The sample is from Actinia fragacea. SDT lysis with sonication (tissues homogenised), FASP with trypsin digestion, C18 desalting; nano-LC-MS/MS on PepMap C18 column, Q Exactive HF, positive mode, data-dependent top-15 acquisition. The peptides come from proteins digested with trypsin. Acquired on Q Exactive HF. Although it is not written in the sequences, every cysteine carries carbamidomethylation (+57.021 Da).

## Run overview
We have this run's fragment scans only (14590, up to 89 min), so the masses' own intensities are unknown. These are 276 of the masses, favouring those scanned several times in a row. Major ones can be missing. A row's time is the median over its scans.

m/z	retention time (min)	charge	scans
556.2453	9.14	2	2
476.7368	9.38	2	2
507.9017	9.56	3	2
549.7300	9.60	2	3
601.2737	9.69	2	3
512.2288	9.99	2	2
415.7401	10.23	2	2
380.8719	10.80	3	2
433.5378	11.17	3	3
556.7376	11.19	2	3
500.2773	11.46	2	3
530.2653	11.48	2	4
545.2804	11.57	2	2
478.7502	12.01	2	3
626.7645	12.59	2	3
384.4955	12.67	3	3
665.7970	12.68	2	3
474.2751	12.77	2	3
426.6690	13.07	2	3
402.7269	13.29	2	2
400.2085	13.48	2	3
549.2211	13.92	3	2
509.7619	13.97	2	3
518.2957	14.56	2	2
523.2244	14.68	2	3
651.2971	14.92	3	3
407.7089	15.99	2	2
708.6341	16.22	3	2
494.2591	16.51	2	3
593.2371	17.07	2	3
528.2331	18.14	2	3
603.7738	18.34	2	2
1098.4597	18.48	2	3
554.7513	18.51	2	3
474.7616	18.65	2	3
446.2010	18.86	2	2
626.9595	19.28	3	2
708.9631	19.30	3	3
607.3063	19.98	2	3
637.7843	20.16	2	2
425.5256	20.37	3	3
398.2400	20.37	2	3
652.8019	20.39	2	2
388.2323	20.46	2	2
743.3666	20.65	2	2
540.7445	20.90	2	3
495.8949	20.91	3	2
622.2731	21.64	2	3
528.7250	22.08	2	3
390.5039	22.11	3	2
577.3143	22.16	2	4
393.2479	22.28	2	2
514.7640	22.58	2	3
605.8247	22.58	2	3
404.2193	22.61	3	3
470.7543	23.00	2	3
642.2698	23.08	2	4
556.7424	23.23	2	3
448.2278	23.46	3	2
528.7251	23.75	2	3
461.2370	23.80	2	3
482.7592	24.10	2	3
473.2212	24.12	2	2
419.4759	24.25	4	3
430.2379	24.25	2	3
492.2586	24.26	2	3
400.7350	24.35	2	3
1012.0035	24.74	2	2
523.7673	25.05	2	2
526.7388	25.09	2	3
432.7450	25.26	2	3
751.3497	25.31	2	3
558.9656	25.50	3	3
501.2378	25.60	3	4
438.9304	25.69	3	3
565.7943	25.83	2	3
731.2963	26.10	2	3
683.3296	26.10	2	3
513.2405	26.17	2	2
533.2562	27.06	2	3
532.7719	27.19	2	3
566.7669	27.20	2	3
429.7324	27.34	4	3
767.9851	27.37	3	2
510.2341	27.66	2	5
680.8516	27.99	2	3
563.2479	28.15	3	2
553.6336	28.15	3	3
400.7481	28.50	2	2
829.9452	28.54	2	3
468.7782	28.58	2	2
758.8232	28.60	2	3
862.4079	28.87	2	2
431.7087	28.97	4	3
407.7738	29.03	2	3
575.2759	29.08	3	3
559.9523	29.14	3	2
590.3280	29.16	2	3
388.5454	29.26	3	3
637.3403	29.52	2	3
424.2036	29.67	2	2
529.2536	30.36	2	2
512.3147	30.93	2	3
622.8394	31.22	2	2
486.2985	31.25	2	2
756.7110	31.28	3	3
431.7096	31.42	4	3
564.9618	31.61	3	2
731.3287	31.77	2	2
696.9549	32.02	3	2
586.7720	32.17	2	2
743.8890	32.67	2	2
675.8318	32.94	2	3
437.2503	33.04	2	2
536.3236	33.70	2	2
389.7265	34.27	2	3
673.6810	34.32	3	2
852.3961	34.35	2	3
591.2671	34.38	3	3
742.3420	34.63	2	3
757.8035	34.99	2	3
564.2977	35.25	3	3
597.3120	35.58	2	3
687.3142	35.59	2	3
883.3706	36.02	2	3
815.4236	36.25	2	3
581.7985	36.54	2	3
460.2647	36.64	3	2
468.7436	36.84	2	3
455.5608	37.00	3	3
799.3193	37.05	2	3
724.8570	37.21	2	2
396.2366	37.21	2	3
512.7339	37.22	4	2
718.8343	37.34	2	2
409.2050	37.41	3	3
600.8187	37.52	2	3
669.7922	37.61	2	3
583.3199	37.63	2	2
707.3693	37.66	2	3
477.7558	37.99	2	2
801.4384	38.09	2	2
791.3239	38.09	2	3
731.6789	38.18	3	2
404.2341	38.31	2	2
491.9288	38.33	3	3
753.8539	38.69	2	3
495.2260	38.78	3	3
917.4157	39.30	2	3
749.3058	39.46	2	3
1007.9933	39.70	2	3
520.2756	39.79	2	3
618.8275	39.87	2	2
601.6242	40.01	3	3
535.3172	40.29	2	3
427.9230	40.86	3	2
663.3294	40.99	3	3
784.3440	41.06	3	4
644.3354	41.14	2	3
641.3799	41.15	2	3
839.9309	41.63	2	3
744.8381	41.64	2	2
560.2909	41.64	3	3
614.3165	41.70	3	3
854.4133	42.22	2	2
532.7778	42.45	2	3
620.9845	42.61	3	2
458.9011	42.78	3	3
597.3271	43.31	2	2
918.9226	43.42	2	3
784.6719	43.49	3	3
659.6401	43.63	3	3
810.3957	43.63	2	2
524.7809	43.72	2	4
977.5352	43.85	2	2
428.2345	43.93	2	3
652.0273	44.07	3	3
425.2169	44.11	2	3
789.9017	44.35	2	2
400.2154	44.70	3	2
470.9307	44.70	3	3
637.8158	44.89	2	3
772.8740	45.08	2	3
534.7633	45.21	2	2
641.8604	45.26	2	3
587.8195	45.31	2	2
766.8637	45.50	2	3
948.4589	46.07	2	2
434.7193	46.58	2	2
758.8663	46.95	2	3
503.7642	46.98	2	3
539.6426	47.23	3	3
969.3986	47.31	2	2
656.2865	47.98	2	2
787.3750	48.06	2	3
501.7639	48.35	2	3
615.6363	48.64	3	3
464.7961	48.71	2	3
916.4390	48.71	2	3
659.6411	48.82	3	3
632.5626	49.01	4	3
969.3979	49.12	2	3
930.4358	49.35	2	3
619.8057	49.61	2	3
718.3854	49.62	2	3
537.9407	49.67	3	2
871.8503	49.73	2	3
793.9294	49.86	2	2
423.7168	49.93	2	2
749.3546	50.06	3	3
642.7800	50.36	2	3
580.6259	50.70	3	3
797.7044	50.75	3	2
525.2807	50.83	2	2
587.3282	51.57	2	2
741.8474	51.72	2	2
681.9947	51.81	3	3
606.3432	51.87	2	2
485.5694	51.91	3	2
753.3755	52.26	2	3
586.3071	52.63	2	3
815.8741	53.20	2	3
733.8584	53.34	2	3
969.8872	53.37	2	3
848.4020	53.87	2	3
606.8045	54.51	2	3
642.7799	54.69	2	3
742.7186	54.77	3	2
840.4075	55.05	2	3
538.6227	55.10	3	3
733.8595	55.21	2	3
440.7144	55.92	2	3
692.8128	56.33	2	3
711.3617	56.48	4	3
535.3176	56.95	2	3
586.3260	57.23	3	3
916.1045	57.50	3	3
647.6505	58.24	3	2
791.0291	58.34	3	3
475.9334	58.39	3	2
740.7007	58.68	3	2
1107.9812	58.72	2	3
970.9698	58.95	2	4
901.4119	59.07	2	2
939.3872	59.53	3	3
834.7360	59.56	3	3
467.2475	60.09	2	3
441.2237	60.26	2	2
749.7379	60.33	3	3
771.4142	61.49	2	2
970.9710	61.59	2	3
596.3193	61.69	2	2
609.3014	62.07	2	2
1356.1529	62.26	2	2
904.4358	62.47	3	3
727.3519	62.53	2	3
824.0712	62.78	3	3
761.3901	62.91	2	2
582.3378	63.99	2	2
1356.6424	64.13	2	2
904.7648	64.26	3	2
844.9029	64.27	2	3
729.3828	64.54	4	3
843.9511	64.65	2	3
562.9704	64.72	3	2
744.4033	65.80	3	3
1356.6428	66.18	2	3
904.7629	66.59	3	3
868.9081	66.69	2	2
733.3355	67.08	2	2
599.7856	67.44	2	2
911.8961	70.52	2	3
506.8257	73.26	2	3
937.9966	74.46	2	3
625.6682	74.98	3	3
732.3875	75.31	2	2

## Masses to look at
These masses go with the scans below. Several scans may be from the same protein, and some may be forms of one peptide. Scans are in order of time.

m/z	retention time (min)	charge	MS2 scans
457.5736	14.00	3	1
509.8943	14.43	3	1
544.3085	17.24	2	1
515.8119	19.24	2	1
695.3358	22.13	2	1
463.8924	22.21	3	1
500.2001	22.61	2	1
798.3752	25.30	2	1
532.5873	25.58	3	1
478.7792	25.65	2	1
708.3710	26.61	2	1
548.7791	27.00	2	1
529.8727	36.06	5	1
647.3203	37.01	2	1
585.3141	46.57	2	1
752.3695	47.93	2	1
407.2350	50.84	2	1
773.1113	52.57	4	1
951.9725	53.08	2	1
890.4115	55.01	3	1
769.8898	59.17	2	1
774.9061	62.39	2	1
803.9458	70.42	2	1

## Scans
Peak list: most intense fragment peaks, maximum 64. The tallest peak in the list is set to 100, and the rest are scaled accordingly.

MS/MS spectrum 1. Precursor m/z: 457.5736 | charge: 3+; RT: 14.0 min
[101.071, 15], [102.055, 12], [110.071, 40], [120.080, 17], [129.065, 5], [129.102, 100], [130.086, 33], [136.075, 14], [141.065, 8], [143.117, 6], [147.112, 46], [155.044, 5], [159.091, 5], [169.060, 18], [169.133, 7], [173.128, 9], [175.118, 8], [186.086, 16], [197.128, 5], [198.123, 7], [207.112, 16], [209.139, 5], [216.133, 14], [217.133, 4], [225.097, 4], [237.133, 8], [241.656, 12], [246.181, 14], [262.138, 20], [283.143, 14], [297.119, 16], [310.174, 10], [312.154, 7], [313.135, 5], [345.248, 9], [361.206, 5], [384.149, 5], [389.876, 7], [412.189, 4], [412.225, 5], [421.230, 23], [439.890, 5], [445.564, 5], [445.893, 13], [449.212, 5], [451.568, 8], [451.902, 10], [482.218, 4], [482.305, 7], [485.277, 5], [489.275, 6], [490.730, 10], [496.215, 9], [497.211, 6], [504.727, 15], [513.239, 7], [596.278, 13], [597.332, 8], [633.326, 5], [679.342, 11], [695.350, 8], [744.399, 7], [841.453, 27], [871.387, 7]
Ranked matches:
- EGQSKPFDHVVK - 0.99
From: alanine transaminase (LOC116300404, A0A6P8ICA3, Actinia tenebrosa)
Assigned peaks: Imm-Q at 101.071, a1 at 102.055, Imm-H at 110.071, Imm-F at 120.080, y1-H2O at 129.102, y1-NH3 at 130.086, y1 at 147.112, b2-H2O at 169.060, y3++ at 173.128, internal GQ at 186.086, internal SK-H2O at 198.123, internal HV-CO at 209.139, internal SK at 216.133, internal HV at 237.133, y4++ at 241.656, y2 at 246.181, b3-H2O at 297.119, y3 at 345.248, b4-H2O at 384.149, y7-H2O++ at 412.225, y7++ at 421.230, precursor-H2O+++ at 451.568, precursor-H2O+++ isotope at 451.902, y4 at 482.305, y8++ at 485.277, internal PFDH at 497.211, b9-H2O++ at 504.727, internal PFDHV at 596.278, y5 at 597.332, internal PFDHVV at 695.350, y6 at 744.399, y7 at 841.453, b8-H2O at 871.387

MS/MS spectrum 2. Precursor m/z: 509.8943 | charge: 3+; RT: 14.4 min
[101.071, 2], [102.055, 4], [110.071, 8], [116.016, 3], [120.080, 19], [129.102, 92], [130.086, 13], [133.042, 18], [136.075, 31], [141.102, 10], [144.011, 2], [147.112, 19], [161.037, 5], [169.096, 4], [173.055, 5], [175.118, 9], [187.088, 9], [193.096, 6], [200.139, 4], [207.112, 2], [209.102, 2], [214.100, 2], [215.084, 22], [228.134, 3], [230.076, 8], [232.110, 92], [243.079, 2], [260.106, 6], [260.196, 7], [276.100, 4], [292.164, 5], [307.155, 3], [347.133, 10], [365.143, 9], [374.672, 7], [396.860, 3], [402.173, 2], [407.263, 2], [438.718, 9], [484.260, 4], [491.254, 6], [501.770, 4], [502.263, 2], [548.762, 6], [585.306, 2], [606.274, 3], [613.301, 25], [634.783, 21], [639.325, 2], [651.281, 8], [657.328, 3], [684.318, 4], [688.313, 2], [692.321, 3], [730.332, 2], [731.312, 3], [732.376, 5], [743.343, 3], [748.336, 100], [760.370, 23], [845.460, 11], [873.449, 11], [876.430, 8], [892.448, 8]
Ranked matches:
- CVGDGYKPCGSTAR - 0.99
From: Uncharacterized protein LOC116288607 (LOC116288607, A0A6P8HF99, Actinia tenebrosa)
Assigned peaks: a1 at 133.042, Imm-Y at 136.075, internal GD at 173.055, y1 at 175.118, internal GDG at 230.076, a2 at 232.110, b2 at 260.106, internal YK at 292.164, y7++ at 374.672, y8++ at 438.718, y5 at 491.254, y10++ at 548.762, y11++ at 606.274, y12++ at 634.783, y6 at 651.281, y13++ at 684.318, y7-H2O at 730.332, y7-NH3 at 731.312, y7 at 748.336, y8 at 876.430

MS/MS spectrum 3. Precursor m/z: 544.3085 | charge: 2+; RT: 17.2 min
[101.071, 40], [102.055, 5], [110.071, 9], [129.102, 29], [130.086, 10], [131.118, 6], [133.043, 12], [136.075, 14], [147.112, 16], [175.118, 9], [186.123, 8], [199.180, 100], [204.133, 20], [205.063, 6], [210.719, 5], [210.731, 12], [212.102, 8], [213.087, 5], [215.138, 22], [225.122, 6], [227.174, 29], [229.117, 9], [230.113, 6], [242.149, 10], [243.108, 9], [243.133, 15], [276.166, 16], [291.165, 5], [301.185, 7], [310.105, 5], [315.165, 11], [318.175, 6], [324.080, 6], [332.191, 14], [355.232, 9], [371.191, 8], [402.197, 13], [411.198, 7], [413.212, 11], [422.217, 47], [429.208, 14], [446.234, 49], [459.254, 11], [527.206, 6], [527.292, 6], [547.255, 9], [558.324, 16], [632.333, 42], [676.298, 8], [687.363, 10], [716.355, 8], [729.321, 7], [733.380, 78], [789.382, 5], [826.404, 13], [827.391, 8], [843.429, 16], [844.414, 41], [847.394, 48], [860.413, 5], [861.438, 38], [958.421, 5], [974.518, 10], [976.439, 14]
Ranked matches:
- LLQTSVNQGK - 0.99
From: alanine transaminase (LOC116300404, A0A6P8ICA3, Actinia tenebrosa)
Assigned peaks: Imm-Q at 101.071, y1-H2O at 129.102, y1-NH3 at 130.086, y1 at 147.112, y2-H2O at 186.123, a2 at 199.180, y2 at 204.133, internal QT-H2O at 212.102, b2 at 227.174, internal QT at 230.113, internal LQ at 242.149, internal NQ at 243.108, y3-NH3 at 315.165, y3 at 332.191, b3 at 355.232, internal TSVN at 402.197, y8-H2O++ at 422.217, y4-NH3 at 429.208, y4 at 446.234, y6 at 632.333, y7-NH3 at 716.355, y7 at 733.380, y8-H2O at 843.429, y8-NH3 at 844.414, y8 at 861.438, y9 at 974.518

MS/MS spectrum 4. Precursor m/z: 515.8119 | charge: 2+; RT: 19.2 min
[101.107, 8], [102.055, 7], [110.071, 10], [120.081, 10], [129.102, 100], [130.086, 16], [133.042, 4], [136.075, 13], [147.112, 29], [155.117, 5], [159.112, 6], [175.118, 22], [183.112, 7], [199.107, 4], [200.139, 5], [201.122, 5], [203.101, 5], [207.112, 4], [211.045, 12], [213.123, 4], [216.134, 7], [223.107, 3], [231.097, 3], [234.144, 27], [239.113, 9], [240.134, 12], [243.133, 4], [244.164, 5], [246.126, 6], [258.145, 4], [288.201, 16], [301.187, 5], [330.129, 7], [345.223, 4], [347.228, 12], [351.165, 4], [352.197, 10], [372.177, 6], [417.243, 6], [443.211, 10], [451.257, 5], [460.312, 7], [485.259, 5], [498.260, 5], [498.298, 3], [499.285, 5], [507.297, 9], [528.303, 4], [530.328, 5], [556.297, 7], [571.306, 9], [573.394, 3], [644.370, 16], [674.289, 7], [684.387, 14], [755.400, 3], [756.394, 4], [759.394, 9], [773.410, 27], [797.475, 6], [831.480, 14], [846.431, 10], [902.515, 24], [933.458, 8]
Ranked matches:
- KAEEILLSK - 0.99
From: Aspartate aminotransferase, mitochondrial (LOC116288528, A0A6P8H6T5, Actinia tenebrosa)
Assigned peaks: a1 at 101.107, Imm-E at 102.055, y1-H2O at 129.102, y1-NH3 at 130.086, y1 at 147.112, b2-NH3 at 183.112, b2 at 200.139, y2-H2O at 216.134, y2 at 234.144, a3 at 301.187, internal AEE at 330.129, y3 at 347.228, internal EEI at 372.177, internal AEEI at 443.211, y4 at 460.312, internal EEIL at 485.259, precursor-NH3++ at 507.297, b5 at 571.306, y5 at 573.394, b6 at 684.387, b7 at 797.475, y7 at 831.480, y8 at 902.515

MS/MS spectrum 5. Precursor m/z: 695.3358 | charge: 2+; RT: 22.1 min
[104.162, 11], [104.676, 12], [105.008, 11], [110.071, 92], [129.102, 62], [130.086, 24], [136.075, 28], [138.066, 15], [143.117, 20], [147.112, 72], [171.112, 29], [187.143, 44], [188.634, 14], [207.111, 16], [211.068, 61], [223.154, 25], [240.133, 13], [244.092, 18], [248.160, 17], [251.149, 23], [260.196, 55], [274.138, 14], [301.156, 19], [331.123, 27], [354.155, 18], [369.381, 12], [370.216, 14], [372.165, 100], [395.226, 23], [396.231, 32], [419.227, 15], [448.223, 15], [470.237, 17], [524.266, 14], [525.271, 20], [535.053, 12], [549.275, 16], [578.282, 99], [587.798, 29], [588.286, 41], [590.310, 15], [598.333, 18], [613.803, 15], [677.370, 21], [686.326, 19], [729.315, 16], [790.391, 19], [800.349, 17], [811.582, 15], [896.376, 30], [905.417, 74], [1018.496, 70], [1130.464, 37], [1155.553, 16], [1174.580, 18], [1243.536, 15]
Ranked matches:
- YAHLDEASQDIK - 0.99
From: Fascin (LOC116297236, A0A6P8I187, Actinia tenebrosa)
Assigned peaks: Imm-H at 110.071, y1-H2O at 129.102, y1-NH3 at 130.086, Imm-Y at 136.075, y1 at 147.112, a2 at 207.111, internal HL-CO at 223.154, internal QD at 244.092, internal HL at 251.149, y2 at 260.196, internal SQD at 331.123, b3-H2O at 354.155, b3 at 372.165, y10++ at 578.282, y5 at 590.310, y11++ at 613.803, precursor-H2O++ at 686.326, b6 at 729.315, y7 at 790.391, b7 at 800.349, y8 at 905.417, y9 at 1018.496, b10 at 1130.464, y10 at 1155.553, b11 at 1243.536

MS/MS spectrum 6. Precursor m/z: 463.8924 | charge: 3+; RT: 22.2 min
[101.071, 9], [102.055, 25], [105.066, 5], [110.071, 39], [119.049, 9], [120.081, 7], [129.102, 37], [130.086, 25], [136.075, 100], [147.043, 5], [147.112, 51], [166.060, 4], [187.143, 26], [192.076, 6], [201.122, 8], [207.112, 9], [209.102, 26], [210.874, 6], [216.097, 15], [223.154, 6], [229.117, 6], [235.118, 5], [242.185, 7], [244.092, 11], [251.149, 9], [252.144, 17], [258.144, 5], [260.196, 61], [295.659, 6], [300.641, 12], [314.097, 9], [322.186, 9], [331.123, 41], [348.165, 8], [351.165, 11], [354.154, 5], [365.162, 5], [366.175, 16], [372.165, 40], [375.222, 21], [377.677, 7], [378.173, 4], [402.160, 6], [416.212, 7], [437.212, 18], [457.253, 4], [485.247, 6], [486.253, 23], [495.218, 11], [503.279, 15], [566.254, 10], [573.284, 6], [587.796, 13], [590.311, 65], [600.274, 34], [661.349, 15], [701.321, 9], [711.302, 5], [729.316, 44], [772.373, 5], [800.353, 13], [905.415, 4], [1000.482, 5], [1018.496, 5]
Same neutral mass as scan 5, in a different charge state and at about the same time. Recurring here: that scan's b3, b6, b7, y1, y2, y5, y8 and y9.
Ranked matches:
- YAHLDEASQDIK - 0.99
From: Fascin (LOC116297236, A0A6P8I187, Actinia tenebrosa)
Assigned peaks: Imm-Q at 101.071, Imm-E at 102.055, Imm-H at 110.071, y1-H2O at 129.102, y1-NH3 at 130.086, Imm-Y at 136.075, y1 at 147.112, internal LD-CO at 201.122, a2 at 207.112, internal AH at 209.102, internal SQ at 216.097, internal HL-CO at 223.154, internal LD at 229.117, y2-H2O at 242.185, internal QD at 244.092, internal HL at 251.149, y4++ at 252.144, y2 at 260.196, y5++ at 295.659, b5++ at 300.641, internal AHL at 322.186, internal SQD at 331.123, b3-H2O at 354.154, b6++ at 365.162, internal HLD at 366.175, b3 at 372.165, y3 at 375.222, internal ASQD at 402.160, internal AHLD at 437.212, a4 at 457.253, b4 at 485.247, y4-NH3 at 486.253, internal HLDE at 495.218, y4 at 503.279, y5-NH3 at 573.284, y5 at 590.311, b5 at 600.274, y6 at 661.349, a6 at 701.321, b6-H2O at 711.302, b6 at 729.316, y7-H2O at 772.373, b7 at 800.353, y8 at 905.415, y9-H2O at 1000.482, y9 at 1018.496

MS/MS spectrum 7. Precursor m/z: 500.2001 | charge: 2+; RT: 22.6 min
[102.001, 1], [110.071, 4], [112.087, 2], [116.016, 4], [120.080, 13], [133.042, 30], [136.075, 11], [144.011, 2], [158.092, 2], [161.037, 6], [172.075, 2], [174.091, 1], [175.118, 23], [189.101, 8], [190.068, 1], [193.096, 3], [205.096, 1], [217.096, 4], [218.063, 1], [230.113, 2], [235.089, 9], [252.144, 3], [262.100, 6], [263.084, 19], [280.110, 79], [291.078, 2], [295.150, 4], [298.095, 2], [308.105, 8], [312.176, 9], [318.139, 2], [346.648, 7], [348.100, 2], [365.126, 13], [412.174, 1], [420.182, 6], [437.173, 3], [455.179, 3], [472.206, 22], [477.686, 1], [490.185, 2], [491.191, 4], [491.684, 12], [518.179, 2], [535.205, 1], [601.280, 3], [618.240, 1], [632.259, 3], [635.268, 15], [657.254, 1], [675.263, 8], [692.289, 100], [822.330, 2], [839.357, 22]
Ranked matches: unknown

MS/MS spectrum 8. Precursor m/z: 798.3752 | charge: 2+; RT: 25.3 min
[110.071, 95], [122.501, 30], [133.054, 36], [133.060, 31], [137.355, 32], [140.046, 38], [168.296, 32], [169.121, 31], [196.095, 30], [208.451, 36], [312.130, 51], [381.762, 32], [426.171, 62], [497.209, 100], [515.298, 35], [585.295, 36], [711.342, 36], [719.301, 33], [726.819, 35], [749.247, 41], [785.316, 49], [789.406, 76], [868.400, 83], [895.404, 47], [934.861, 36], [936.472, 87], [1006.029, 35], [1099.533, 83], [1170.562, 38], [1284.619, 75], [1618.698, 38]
Ranked matches:
- SSHNAYFGATGDQLK - 0.90
From: Fascin (LOC116297236, A0A6P8I187, Actinia tenebrosa)
Assigned peaks: Imm-H at 110.071, b3 at 312.130, b4 at 426.171, b5 at 497.209, y13++ at 711.342, y8 at 789.406, y9 at 936.472, y10 at 1099.533, y11 at 1170.562, y12 at 1284.619

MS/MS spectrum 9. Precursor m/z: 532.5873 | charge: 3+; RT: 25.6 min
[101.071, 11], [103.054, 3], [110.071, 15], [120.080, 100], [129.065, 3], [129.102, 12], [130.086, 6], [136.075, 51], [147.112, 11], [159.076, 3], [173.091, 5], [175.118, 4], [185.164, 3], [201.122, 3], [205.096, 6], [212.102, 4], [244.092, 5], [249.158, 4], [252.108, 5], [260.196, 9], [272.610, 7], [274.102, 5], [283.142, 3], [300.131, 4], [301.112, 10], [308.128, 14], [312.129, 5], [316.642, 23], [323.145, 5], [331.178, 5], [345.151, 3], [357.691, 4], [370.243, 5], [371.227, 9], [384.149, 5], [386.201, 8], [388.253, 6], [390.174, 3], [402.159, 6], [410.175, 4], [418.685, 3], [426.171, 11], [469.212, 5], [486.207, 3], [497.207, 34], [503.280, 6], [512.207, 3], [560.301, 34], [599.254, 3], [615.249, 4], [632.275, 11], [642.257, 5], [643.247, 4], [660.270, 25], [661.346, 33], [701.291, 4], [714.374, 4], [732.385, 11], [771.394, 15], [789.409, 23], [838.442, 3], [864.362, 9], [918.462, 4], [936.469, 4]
The same neutral mass as scan 8, at another charge and at about the same time. Recurring here: scan 8's b3, b4, b5, y8 and y9.
Ranked matches:
- SSHNAYFGATGDQLK - 0.99
From: Fascin (LOC116297236, A0A6P8I187, Actinia tenebrosa)
Assigned peaks: Imm-Q at 101.071, Imm-H at 110.071, Imm-F at 120.080, internal GA at 129.065, y1-H2O at 129.102, y1-NH3 at 130.086, Imm-Y at 136.075, y1 at 147.112, internal TG at 159.076, internal AT at 173.091, internal FG at 205.096, internal DQ at 244.092, internal HN at 252.108, y2 at 260.196, internal TGD at 274.102, internal GDQ at 301.112, b3 at 312.129, internal HNA at 323.145, y6++ at 331.178, y7-H2O++ at 357.691, y3-H2O at 370.243, y3-NH3 at 371.227, y8-H2O++ at 386.201, y3 at 388.253, internal TGDQ at 402.159, internal SHNA at 410.175, b4 at 426.171, a5 at 469.212, internal HNAY at 486.207, b5 at 497.207, y4 at 503.280, y5 at 560.301, a6 at 632.275, b6-H2O at 642.257, b6-NH3 at 643.247, b6 at 660.270, y6 at 661.346, y7-H2O at 714.374, y7 at 732.385, y8-H2O at 771.394, y8 at 789.409, b8 at 864.362, y9-H2O at 918.462, y9 at 936.469

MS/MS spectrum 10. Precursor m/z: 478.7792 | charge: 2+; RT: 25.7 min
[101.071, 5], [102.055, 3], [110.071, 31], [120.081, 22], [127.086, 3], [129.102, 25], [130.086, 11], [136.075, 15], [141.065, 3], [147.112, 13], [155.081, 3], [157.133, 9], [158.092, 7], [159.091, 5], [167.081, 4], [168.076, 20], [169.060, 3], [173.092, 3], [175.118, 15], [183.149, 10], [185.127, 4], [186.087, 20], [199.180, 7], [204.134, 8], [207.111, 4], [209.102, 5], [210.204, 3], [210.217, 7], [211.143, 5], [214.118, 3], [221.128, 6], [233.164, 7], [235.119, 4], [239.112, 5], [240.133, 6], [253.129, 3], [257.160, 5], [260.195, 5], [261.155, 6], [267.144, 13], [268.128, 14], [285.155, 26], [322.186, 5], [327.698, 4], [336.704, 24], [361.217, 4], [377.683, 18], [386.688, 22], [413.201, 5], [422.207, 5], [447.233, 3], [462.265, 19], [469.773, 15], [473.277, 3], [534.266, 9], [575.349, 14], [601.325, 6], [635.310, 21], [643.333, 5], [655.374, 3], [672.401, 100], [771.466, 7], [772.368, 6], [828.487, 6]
Ranked matches:
- QGVPLTSVR - 0.99
From: Small ubiquitin-related modifier (LOC116302933, A0A6P8IMG7, Actinia tenebrosa)
Assigned peaks: a1 at 101.071, a2 at 158.092, b2-H2O at 168.076, b2-NH3 at 169.060, y1 at 175.118, internal PL-CO at 183.149, b2 at 186.087, internal PL at 211.143, a3 at 257.160, b3-H2O at 267.144, b3-NH3 at 268.128, b3 at 285.155, y6-H2O++ at 327.698, y6++ at 336.704, y3 at 361.217, y4 at 462.265, precursor-H2O++ at 469.773, y5 at 575.349, y6-NH3 at 655.374, y6 at 672.401, y7 at 771.466, y8 at 828.487
Apparently also in the isolation window: LAHTSWGGK [z=2] - y1 at 147.112, b2 at 185.127, y2 at 204.134, y3 at 261.155, b3 at 322.186, y4 at 447.233, y5 at 534.266, y6 at 635.310, y7 at 772.368

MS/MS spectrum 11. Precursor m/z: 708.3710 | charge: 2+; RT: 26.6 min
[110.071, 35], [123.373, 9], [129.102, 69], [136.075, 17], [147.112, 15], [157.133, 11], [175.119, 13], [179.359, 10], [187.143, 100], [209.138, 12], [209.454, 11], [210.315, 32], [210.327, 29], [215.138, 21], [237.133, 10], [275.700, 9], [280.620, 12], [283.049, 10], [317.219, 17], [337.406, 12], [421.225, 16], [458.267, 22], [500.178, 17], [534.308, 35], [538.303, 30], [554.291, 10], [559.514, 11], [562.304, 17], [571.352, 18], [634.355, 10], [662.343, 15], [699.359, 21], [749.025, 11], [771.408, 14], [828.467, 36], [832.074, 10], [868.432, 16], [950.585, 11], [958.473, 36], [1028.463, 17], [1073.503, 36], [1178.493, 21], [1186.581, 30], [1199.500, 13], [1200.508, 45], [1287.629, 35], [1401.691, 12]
Ranked matches:
- KTIDEED(+14.02)LPVSR - 0.45
- KTIDE(+14.02)EDLPVSR - 0.20
- KTIDEE(+14.02)DLPVSR - 0.20
From: Xin actin-binding repeat-containing protein 2-like isoform X2 (LOC116287130, A0A6P8H2I3, Actinia tenebrosa)
Assigned peaks under the best match: y1 at 175.119, b4 at 458.267, y5 at 571.352, precursor-H2O++ at 699.359, b8 at 958.473, y9 at 1073.503, y10 at 1186.581, y11 at 1287.629

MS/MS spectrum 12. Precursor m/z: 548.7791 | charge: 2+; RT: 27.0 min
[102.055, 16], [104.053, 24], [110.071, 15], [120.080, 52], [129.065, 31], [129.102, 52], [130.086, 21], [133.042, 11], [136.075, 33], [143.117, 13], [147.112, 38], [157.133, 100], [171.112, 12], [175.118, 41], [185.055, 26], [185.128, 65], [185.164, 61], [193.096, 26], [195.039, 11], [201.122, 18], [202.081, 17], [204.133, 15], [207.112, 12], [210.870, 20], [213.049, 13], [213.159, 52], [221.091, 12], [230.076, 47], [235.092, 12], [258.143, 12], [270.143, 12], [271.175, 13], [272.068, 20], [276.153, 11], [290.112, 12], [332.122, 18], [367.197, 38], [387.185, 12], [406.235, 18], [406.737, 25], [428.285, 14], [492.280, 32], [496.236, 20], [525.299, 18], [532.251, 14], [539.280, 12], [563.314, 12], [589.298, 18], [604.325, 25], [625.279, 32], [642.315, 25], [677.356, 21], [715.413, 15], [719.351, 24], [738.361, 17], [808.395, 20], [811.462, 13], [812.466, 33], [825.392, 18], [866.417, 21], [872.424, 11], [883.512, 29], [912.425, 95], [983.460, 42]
Ranked matches:
- LASSLEEYGK - 0.99
From: Glutamate carboxypeptidase 2-like (LOC116309041, A0A6P8J6K6, Actinia tenebrosa)
Assigned peaks: Imm-E at 102.055, y1-H2O at 129.102, y1-NH3 at 130.086, Imm-Y at 136.075, y1 at 147.112, a2 at 157.133, b2 at 185.128, y2 at 204.133, y3 at 367.197, y4 at 496.236, y5 at 625.279, y6 at 738.361, y7 at 825.392, y8 at 912.425, y9 at 983.460

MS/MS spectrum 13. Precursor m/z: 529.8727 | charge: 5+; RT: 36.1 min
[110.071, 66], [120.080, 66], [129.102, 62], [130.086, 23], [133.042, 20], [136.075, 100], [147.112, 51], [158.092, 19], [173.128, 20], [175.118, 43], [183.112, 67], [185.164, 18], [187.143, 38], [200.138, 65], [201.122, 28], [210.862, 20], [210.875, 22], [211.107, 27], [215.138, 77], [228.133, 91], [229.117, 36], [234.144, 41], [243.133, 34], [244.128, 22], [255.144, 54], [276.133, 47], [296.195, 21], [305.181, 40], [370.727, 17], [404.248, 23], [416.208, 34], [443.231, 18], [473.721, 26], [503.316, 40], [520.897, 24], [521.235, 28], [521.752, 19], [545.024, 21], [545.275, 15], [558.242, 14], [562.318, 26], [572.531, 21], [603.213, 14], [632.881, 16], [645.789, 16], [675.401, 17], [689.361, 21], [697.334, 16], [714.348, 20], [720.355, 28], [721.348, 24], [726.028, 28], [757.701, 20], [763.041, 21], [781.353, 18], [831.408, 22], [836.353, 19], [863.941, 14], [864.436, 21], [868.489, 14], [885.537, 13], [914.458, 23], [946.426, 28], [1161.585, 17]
Ranked matches:
- LNIEPNHTTLAGHSYEHDIVVASK - 0.90
From: Xylose isomerase (LOC116290900, A0A6P8HMK7, Actinia tenebrosa)
Assigned peaks: Imm-H at 110.071, y1-H2O at 129.102, y1-NH3 at 130.086, Imm-Y at 136.075, y1 at 147.112, a2 at 200.138, b2-NH3 at 211.107, b2 at 228.133, y2 at 234.144, y3 at 305.181, y4 at 404.248, y5 at 503.316, y13++ at 721.348, y20+++ at 726.028, y16++ at 863.941, y16++ isotope at 864.436, y8 at 868.489, y17++ at 914.458

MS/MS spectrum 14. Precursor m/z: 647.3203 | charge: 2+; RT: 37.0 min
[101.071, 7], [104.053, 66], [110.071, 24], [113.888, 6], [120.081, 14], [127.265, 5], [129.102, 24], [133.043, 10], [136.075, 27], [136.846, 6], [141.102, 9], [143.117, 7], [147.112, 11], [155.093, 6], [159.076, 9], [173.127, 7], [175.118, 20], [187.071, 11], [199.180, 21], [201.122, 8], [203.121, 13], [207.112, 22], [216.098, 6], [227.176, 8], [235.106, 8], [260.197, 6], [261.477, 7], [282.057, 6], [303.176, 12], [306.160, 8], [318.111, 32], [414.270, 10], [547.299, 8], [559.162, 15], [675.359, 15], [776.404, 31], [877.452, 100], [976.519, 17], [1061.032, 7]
Ranked matches:
- ADMVTTQQLMR - 0.99
From: EH domain-containing protein 3-like (LOC116288121, A0A6P8H2U9, Actinia tenebrosa)
Assigned peaks: Imm-Q at 101.071, Imm-M at 104.053, a2 at 159.076, internal VT-CO at 173.127, y1 at 175.118, b2 at 187.071, internal VT at 201.122, y2 at 306.160, b3 at 318.111, y4 at 547.299, y5 at 675.359, y6 at 776.404, y7 at 877.452, y8 at 976.519

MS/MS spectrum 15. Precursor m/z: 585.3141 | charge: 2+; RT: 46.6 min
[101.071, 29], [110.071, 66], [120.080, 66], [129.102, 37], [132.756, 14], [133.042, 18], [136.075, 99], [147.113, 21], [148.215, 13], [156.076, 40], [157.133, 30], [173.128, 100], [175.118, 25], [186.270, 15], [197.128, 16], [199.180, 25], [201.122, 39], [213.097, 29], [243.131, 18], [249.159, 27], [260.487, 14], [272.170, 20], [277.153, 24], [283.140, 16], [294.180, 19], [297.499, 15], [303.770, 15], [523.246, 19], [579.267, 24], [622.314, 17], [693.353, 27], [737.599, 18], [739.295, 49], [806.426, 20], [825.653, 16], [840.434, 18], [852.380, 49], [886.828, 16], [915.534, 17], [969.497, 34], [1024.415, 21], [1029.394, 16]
Ranked matches:
- TVYLAVNDFK - 0.99
From: Ficolin-1-like (FL1, A0A1D8RAI9, Actinia tenebrosa)
Assigned peaks: Imm-F at 120.080, y1-H2O at 129.102, Imm-Y at 136.075, y1 at 147.113, a2 at 173.128, b2 at 201.122, y2-NH3 at 277.153, y2 at 294.180, y4 at 523.246, y5 at 622.314, y6 at 693.353, y7 at 806.426, y8 at 969.497

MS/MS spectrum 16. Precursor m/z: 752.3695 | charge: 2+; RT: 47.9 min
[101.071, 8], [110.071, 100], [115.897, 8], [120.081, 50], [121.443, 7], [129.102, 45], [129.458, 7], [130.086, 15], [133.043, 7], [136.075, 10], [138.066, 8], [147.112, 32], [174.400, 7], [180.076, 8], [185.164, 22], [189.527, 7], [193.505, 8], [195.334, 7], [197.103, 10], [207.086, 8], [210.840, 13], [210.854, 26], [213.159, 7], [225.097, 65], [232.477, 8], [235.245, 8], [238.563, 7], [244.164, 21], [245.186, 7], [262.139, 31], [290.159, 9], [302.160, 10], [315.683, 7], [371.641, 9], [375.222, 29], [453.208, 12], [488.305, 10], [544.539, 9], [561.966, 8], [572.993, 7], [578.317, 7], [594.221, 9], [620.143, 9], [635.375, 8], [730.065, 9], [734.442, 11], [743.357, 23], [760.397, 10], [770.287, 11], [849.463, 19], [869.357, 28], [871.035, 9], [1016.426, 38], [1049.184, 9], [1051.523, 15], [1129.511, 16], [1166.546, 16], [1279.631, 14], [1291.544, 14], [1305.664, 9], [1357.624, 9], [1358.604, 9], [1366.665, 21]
Ranked matches:
- HSLDSN(+0.98)DVFILDK - 0.98
From: Gelsolin-like protein 1 (LOC116300248, A0A6P8IA26, Actinia tenebrosa)
Assigned peaks: Imm-H at 110.071, Imm-F at 120.081, y1-H2O at 129.102, y1-NH3 at 130.086, y1 at 147.112, a2 at 197.103, b2-H2O at 207.086, b2 at 225.097, y2 at 262.139, y3 at 375.222, b4 at 453.208, y4 at 488.305, y5 at 635.375, y6 at 734.442, precursor-H2O++ at 743.357, b7 at 770.287, y7 at 849.463, b8 at 869.357, b9 at 1016.426, y9 at 1051.523, b10 at 1129.511, y10 at 1166.546, y11 at 1279.631, b12 at 1357.624, y12 at 1366.665

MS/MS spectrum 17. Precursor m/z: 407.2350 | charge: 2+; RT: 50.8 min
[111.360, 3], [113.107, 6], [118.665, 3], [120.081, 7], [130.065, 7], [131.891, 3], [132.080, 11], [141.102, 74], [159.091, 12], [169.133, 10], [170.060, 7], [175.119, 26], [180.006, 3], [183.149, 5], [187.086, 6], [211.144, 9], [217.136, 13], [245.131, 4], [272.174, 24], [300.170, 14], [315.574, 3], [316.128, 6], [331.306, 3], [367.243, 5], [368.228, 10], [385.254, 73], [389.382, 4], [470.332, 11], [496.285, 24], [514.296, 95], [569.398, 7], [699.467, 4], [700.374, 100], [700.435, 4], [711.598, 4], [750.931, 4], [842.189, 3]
Ranked matches: unknown

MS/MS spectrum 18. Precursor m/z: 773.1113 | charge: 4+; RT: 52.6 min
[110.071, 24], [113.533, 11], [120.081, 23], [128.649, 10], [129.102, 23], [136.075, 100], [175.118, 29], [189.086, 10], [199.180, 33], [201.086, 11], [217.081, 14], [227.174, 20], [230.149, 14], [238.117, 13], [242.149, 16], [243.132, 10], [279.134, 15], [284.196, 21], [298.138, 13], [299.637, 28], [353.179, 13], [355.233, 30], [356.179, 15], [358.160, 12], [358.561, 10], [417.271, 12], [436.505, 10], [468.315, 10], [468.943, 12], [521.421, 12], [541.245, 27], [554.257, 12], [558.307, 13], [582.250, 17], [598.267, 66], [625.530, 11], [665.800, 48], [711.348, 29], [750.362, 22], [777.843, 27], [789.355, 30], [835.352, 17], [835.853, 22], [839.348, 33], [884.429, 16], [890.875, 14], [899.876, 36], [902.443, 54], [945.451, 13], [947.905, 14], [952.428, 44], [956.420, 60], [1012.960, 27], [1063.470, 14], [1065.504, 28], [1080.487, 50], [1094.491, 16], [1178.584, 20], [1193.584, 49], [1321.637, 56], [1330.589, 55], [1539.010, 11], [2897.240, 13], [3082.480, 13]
Ranked matches:
- DTVTKDELYILEDSHPQCSFIGHNDR - 0.99
From: Fascin (LOC116297236, A0A6P8I187, Actinia tenebrosa)
Assigned peaks: Imm-H at 110.071, Imm-F at 120.081, Imm-Y at 136.075, y1 at 175.118, a2 at 189.086, internal IL-CO at 199.180, b2 at 217.081, internal IL at 227.174, internal TK at 230.149, internal EL at 243.132, b3-H2O at 298.138, y5++ at 299.637, y6++ at 356.179, internal DEL at 358.160, y4 at 541.245, y5 at 598.267, y11++ at 665.800, y6 at 711.348, y13++ at 777.843, b7 at 789.355, y14++ at 835.352, y14++ isotope at 835.853, b8-H2O at 884.429, y15-H2O++ at 890.875, y15++ at 899.876, b8 at 902.443, y8 at 945.451, y16-NH3++ at 947.905, y16++ at 956.420, y17++ at 1012.960, b9 at 1065.504, y18++ at 1094.491, b10 at 1178.584, y11 at 1330.589

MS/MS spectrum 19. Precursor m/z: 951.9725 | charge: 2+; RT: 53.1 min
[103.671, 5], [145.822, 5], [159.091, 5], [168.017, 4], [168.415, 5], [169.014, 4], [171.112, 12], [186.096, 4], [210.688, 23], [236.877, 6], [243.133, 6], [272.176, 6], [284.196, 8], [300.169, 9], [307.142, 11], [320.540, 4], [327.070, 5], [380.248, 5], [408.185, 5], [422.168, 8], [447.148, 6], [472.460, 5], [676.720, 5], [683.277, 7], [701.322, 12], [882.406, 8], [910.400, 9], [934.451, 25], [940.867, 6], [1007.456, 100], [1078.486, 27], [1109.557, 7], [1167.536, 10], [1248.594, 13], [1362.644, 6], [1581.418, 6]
Ranked matches:
- AVIEQNGLAPGGLNFDCK - 0.99
From: Xylose isomerase (LOC116290900, A0A6P8HMK7, Actinia tenebrosa)
Assigned peaks: b2 at 171.112, internal IE at 243.133, b3 at 284.196, y2 at 307.142, y3 at 422.168, y5 at 683.277, y8 at 910.400, y9 at 1007.456, y10 at 1078.486, y12 at 1248.594, y13 at 1362.644

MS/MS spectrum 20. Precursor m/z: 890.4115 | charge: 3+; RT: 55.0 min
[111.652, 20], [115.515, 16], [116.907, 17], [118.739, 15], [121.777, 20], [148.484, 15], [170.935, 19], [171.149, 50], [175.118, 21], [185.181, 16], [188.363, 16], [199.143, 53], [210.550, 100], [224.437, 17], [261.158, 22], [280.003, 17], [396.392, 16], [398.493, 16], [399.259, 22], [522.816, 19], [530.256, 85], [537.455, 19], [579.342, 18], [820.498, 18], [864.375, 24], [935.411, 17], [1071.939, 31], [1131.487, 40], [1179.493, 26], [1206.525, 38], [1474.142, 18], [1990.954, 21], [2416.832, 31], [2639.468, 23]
Ranked matches:
- VVLSQATYNYFDHPYEPDPEER - 0.90
From: beta-N-acetylhexosaminidase (LOC116300354, A0A6P8IC66, Actinia tenebrosa)
Assigned peaks: a2 at 171.149, y1 at 175.118, b2 at 199.143, b4 at 399.259, y4 at 530.256, y17++ at 1071.939, y9 at 1131.487, y19++ at 1179.493

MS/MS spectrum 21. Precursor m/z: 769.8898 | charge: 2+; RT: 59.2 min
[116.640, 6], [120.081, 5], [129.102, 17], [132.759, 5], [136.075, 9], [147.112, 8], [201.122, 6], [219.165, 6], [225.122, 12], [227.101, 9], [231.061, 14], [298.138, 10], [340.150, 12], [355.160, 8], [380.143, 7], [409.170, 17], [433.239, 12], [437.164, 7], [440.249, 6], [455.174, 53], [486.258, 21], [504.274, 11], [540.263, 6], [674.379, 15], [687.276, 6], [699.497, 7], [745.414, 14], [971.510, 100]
Ranked matches:
- (-17.03)-QIDDLPEAGIASQAK - 0.99
From: Xin actin-binding repeat-containing protein 2-like isoform X2 (LOC116287130, A0A6P8H2I3, Actinia tenebrosa)
Assigned peaks: y1-H2O at 129.102, y1 at 147.112, y2-NH3 at 201.122, b2 at 225.122, internal PE at 227.101, internal DD at 231.061, internal PEA at 298.138, b3 at 340.150, internal PEAG at 355.160, y4 at 433.239, b4-H2O at 437.164, b4 at 455.174, y10++ at 486.258, y5 at 504.274, y7 at 674.379, y8 at 745.414, y10 at 971.510

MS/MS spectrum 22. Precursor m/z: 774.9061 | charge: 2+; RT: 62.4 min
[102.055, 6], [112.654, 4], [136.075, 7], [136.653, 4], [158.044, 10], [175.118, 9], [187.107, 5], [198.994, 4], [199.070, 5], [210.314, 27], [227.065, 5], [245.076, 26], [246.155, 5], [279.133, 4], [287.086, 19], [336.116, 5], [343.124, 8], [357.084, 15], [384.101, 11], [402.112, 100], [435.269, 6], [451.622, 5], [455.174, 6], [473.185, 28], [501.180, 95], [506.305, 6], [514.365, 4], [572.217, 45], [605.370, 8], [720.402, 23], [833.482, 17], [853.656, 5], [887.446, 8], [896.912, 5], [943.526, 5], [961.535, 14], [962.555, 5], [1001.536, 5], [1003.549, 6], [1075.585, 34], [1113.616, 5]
Ranked matches:
- ESSGLNQIDVAFLR - 0.99
From: Ankyrin-3-like (LOC116290152, A0A6P8H994, Actinia tenebrosa)
Assigned peaks: a1 at 102.055, y1 at 175.118, b2-H2O at 199.070, b4-H2O at 343.124, y3 at 435.269, y4 at 506.305, y5 at 605.370, y6 at 720.402, y7 at 833.482, y8-H2O at 943.526, y8 at 961.535, y9 at 1075.585

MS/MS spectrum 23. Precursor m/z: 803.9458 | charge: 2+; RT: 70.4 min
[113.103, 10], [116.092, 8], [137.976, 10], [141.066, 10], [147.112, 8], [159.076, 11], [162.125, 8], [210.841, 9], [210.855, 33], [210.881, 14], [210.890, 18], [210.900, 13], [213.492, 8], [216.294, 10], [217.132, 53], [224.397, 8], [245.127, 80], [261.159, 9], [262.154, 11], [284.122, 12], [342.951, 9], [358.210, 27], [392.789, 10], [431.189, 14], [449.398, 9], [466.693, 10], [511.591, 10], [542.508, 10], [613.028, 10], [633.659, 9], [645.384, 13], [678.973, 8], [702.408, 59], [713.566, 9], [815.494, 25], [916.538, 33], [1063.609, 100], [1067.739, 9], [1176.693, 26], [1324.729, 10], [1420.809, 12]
Ranked matches:
- GEPFIFTLGTGQVIK - 0.99
From: peptidylprolyl isomerase (LOC116288405, A0A6P8HEJ7, Actinia tenebrosa)
Assigned peaks: y1 at 147.112, a2 at 159.076, internal PF-CO at 217.132, internal PF at 245.127, internal FI at 261.159, b3 at 284.122, internal PFI at 358.210, b4 at 431.189, y6 at 645.384, y7 at 702.408, y8 at 815.494, y9 at 916.538, y10 at 1063.609, y11 at 1176.693, y13 at 1420.809

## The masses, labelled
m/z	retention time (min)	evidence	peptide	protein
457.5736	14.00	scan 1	EGQSKPFDHVVK	alanine transaminase (A0A6P8ICA3)
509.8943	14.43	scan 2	CVGDGYKPCGSTAR	Uncharacterized protein LOC116288607 (A0A6P8HF99)
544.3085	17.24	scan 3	LLQTSVNQGK	alanine transaminase (A0A6P8ICA3)
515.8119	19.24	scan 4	KAEEILLSK	Aspartate aminotransferase, mitochondrial (A0A6P8H6T5)
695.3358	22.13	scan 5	YAHLDEASQDIK	Fascin (A0A6P8I187)
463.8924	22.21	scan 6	YAHLDEASQDIK	Fascin (A0A6P8I187)
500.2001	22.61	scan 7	unknown	-
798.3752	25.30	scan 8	SSHNAYFGATGDQLK	Fascin (A0A6P8I187)
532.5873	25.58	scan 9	SSHNAYFGATGDQLK	Fascin (A0A6P8I187)
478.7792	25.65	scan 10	QGVPLTSVR	Small ubiquitin-related modifier (A0A6P8IMG7)
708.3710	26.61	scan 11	KTIDEED(+14.02)LPVSR (site uncertain)	Xin actin-binding repeat-containing protein 2-like isoform X2 (A0A6P8H2I3)
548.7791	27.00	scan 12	LASSLEEYGK	Glutamate carboxypeptidase 2-like (A0A6P8J6K6)
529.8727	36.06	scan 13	LNIEPNHTTLAGHSYEHDIVVASK	Xylose isomerase (A0A6P8HMK7)
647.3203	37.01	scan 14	ADMVTTQQLMR	EH domain-containing protein 3-like (A0A6P8H2U9)
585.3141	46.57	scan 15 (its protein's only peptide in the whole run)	TVYLAVNDFK	FL1 (rests on one peptide)
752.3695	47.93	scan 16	HSLDSN(+0.98)DVFILDK	Gelsolin-like protein 1 (A0A6P8IA26)
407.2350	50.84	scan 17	unknown	-
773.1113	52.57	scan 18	DTVTKDELYILEDSHPQCSFIGHNDR	Fascin (A0A6P8I187)
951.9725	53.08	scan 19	AVIEQNGLAPGGLNFDCK	Xylose isomerase (A0A6P8HMK7)
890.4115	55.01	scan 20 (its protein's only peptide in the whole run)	VVLSQATYNYFDHPYEPDPEER	beta-N-acetylhexosaminidase (A0A6P8IC66) (rests on one peptide)
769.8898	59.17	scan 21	(-17.03)-QIDDLPEAGIASQAK	Xin actin-binding repeat-containing protein 2-like isoform X2 (A0A6P8H2I3)
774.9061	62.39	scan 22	ESSGLNQIDVAFLR	Ankyrin-3-like (A0A6P8H994)
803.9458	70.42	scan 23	GEPFIFTLGTGQVIK	peptidylprolyl isomerase (A0A6P8HEJ7)

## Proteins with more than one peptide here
- Scans 1 and 3: 2 peptides of alanine transaminase (LOC116300404, A0A6P8ICA3, Actinia tenebrosa). These scans cover residues 73-84 and 188-197 of its 515 residues.
- Scans 5, 6, 8, 9 and 18: 3 peptides of Fascin (LOC116297236, A0A6P8I187, Actinia tenebrosa). These scans cover residues 95-109, 140-151 and 231-256 of its 479 residues.
- Scans 11 and 21: 2 peptides of Xin actin-binding repeat-containing protein 2-like isoform X2 (LOC116287130, A0A6P8H2I3, Actinia tenebrosa). These scans cover residues 112-126 and 440-451 of its 838 residues.
- Scans 13 and 19: 2 peptides of Xylose isomerase (LOC116290900, A0A6P8HMK7, Actinia tenebrosa). These scans cover residues 285-308 and 344-361 of its 456 residues.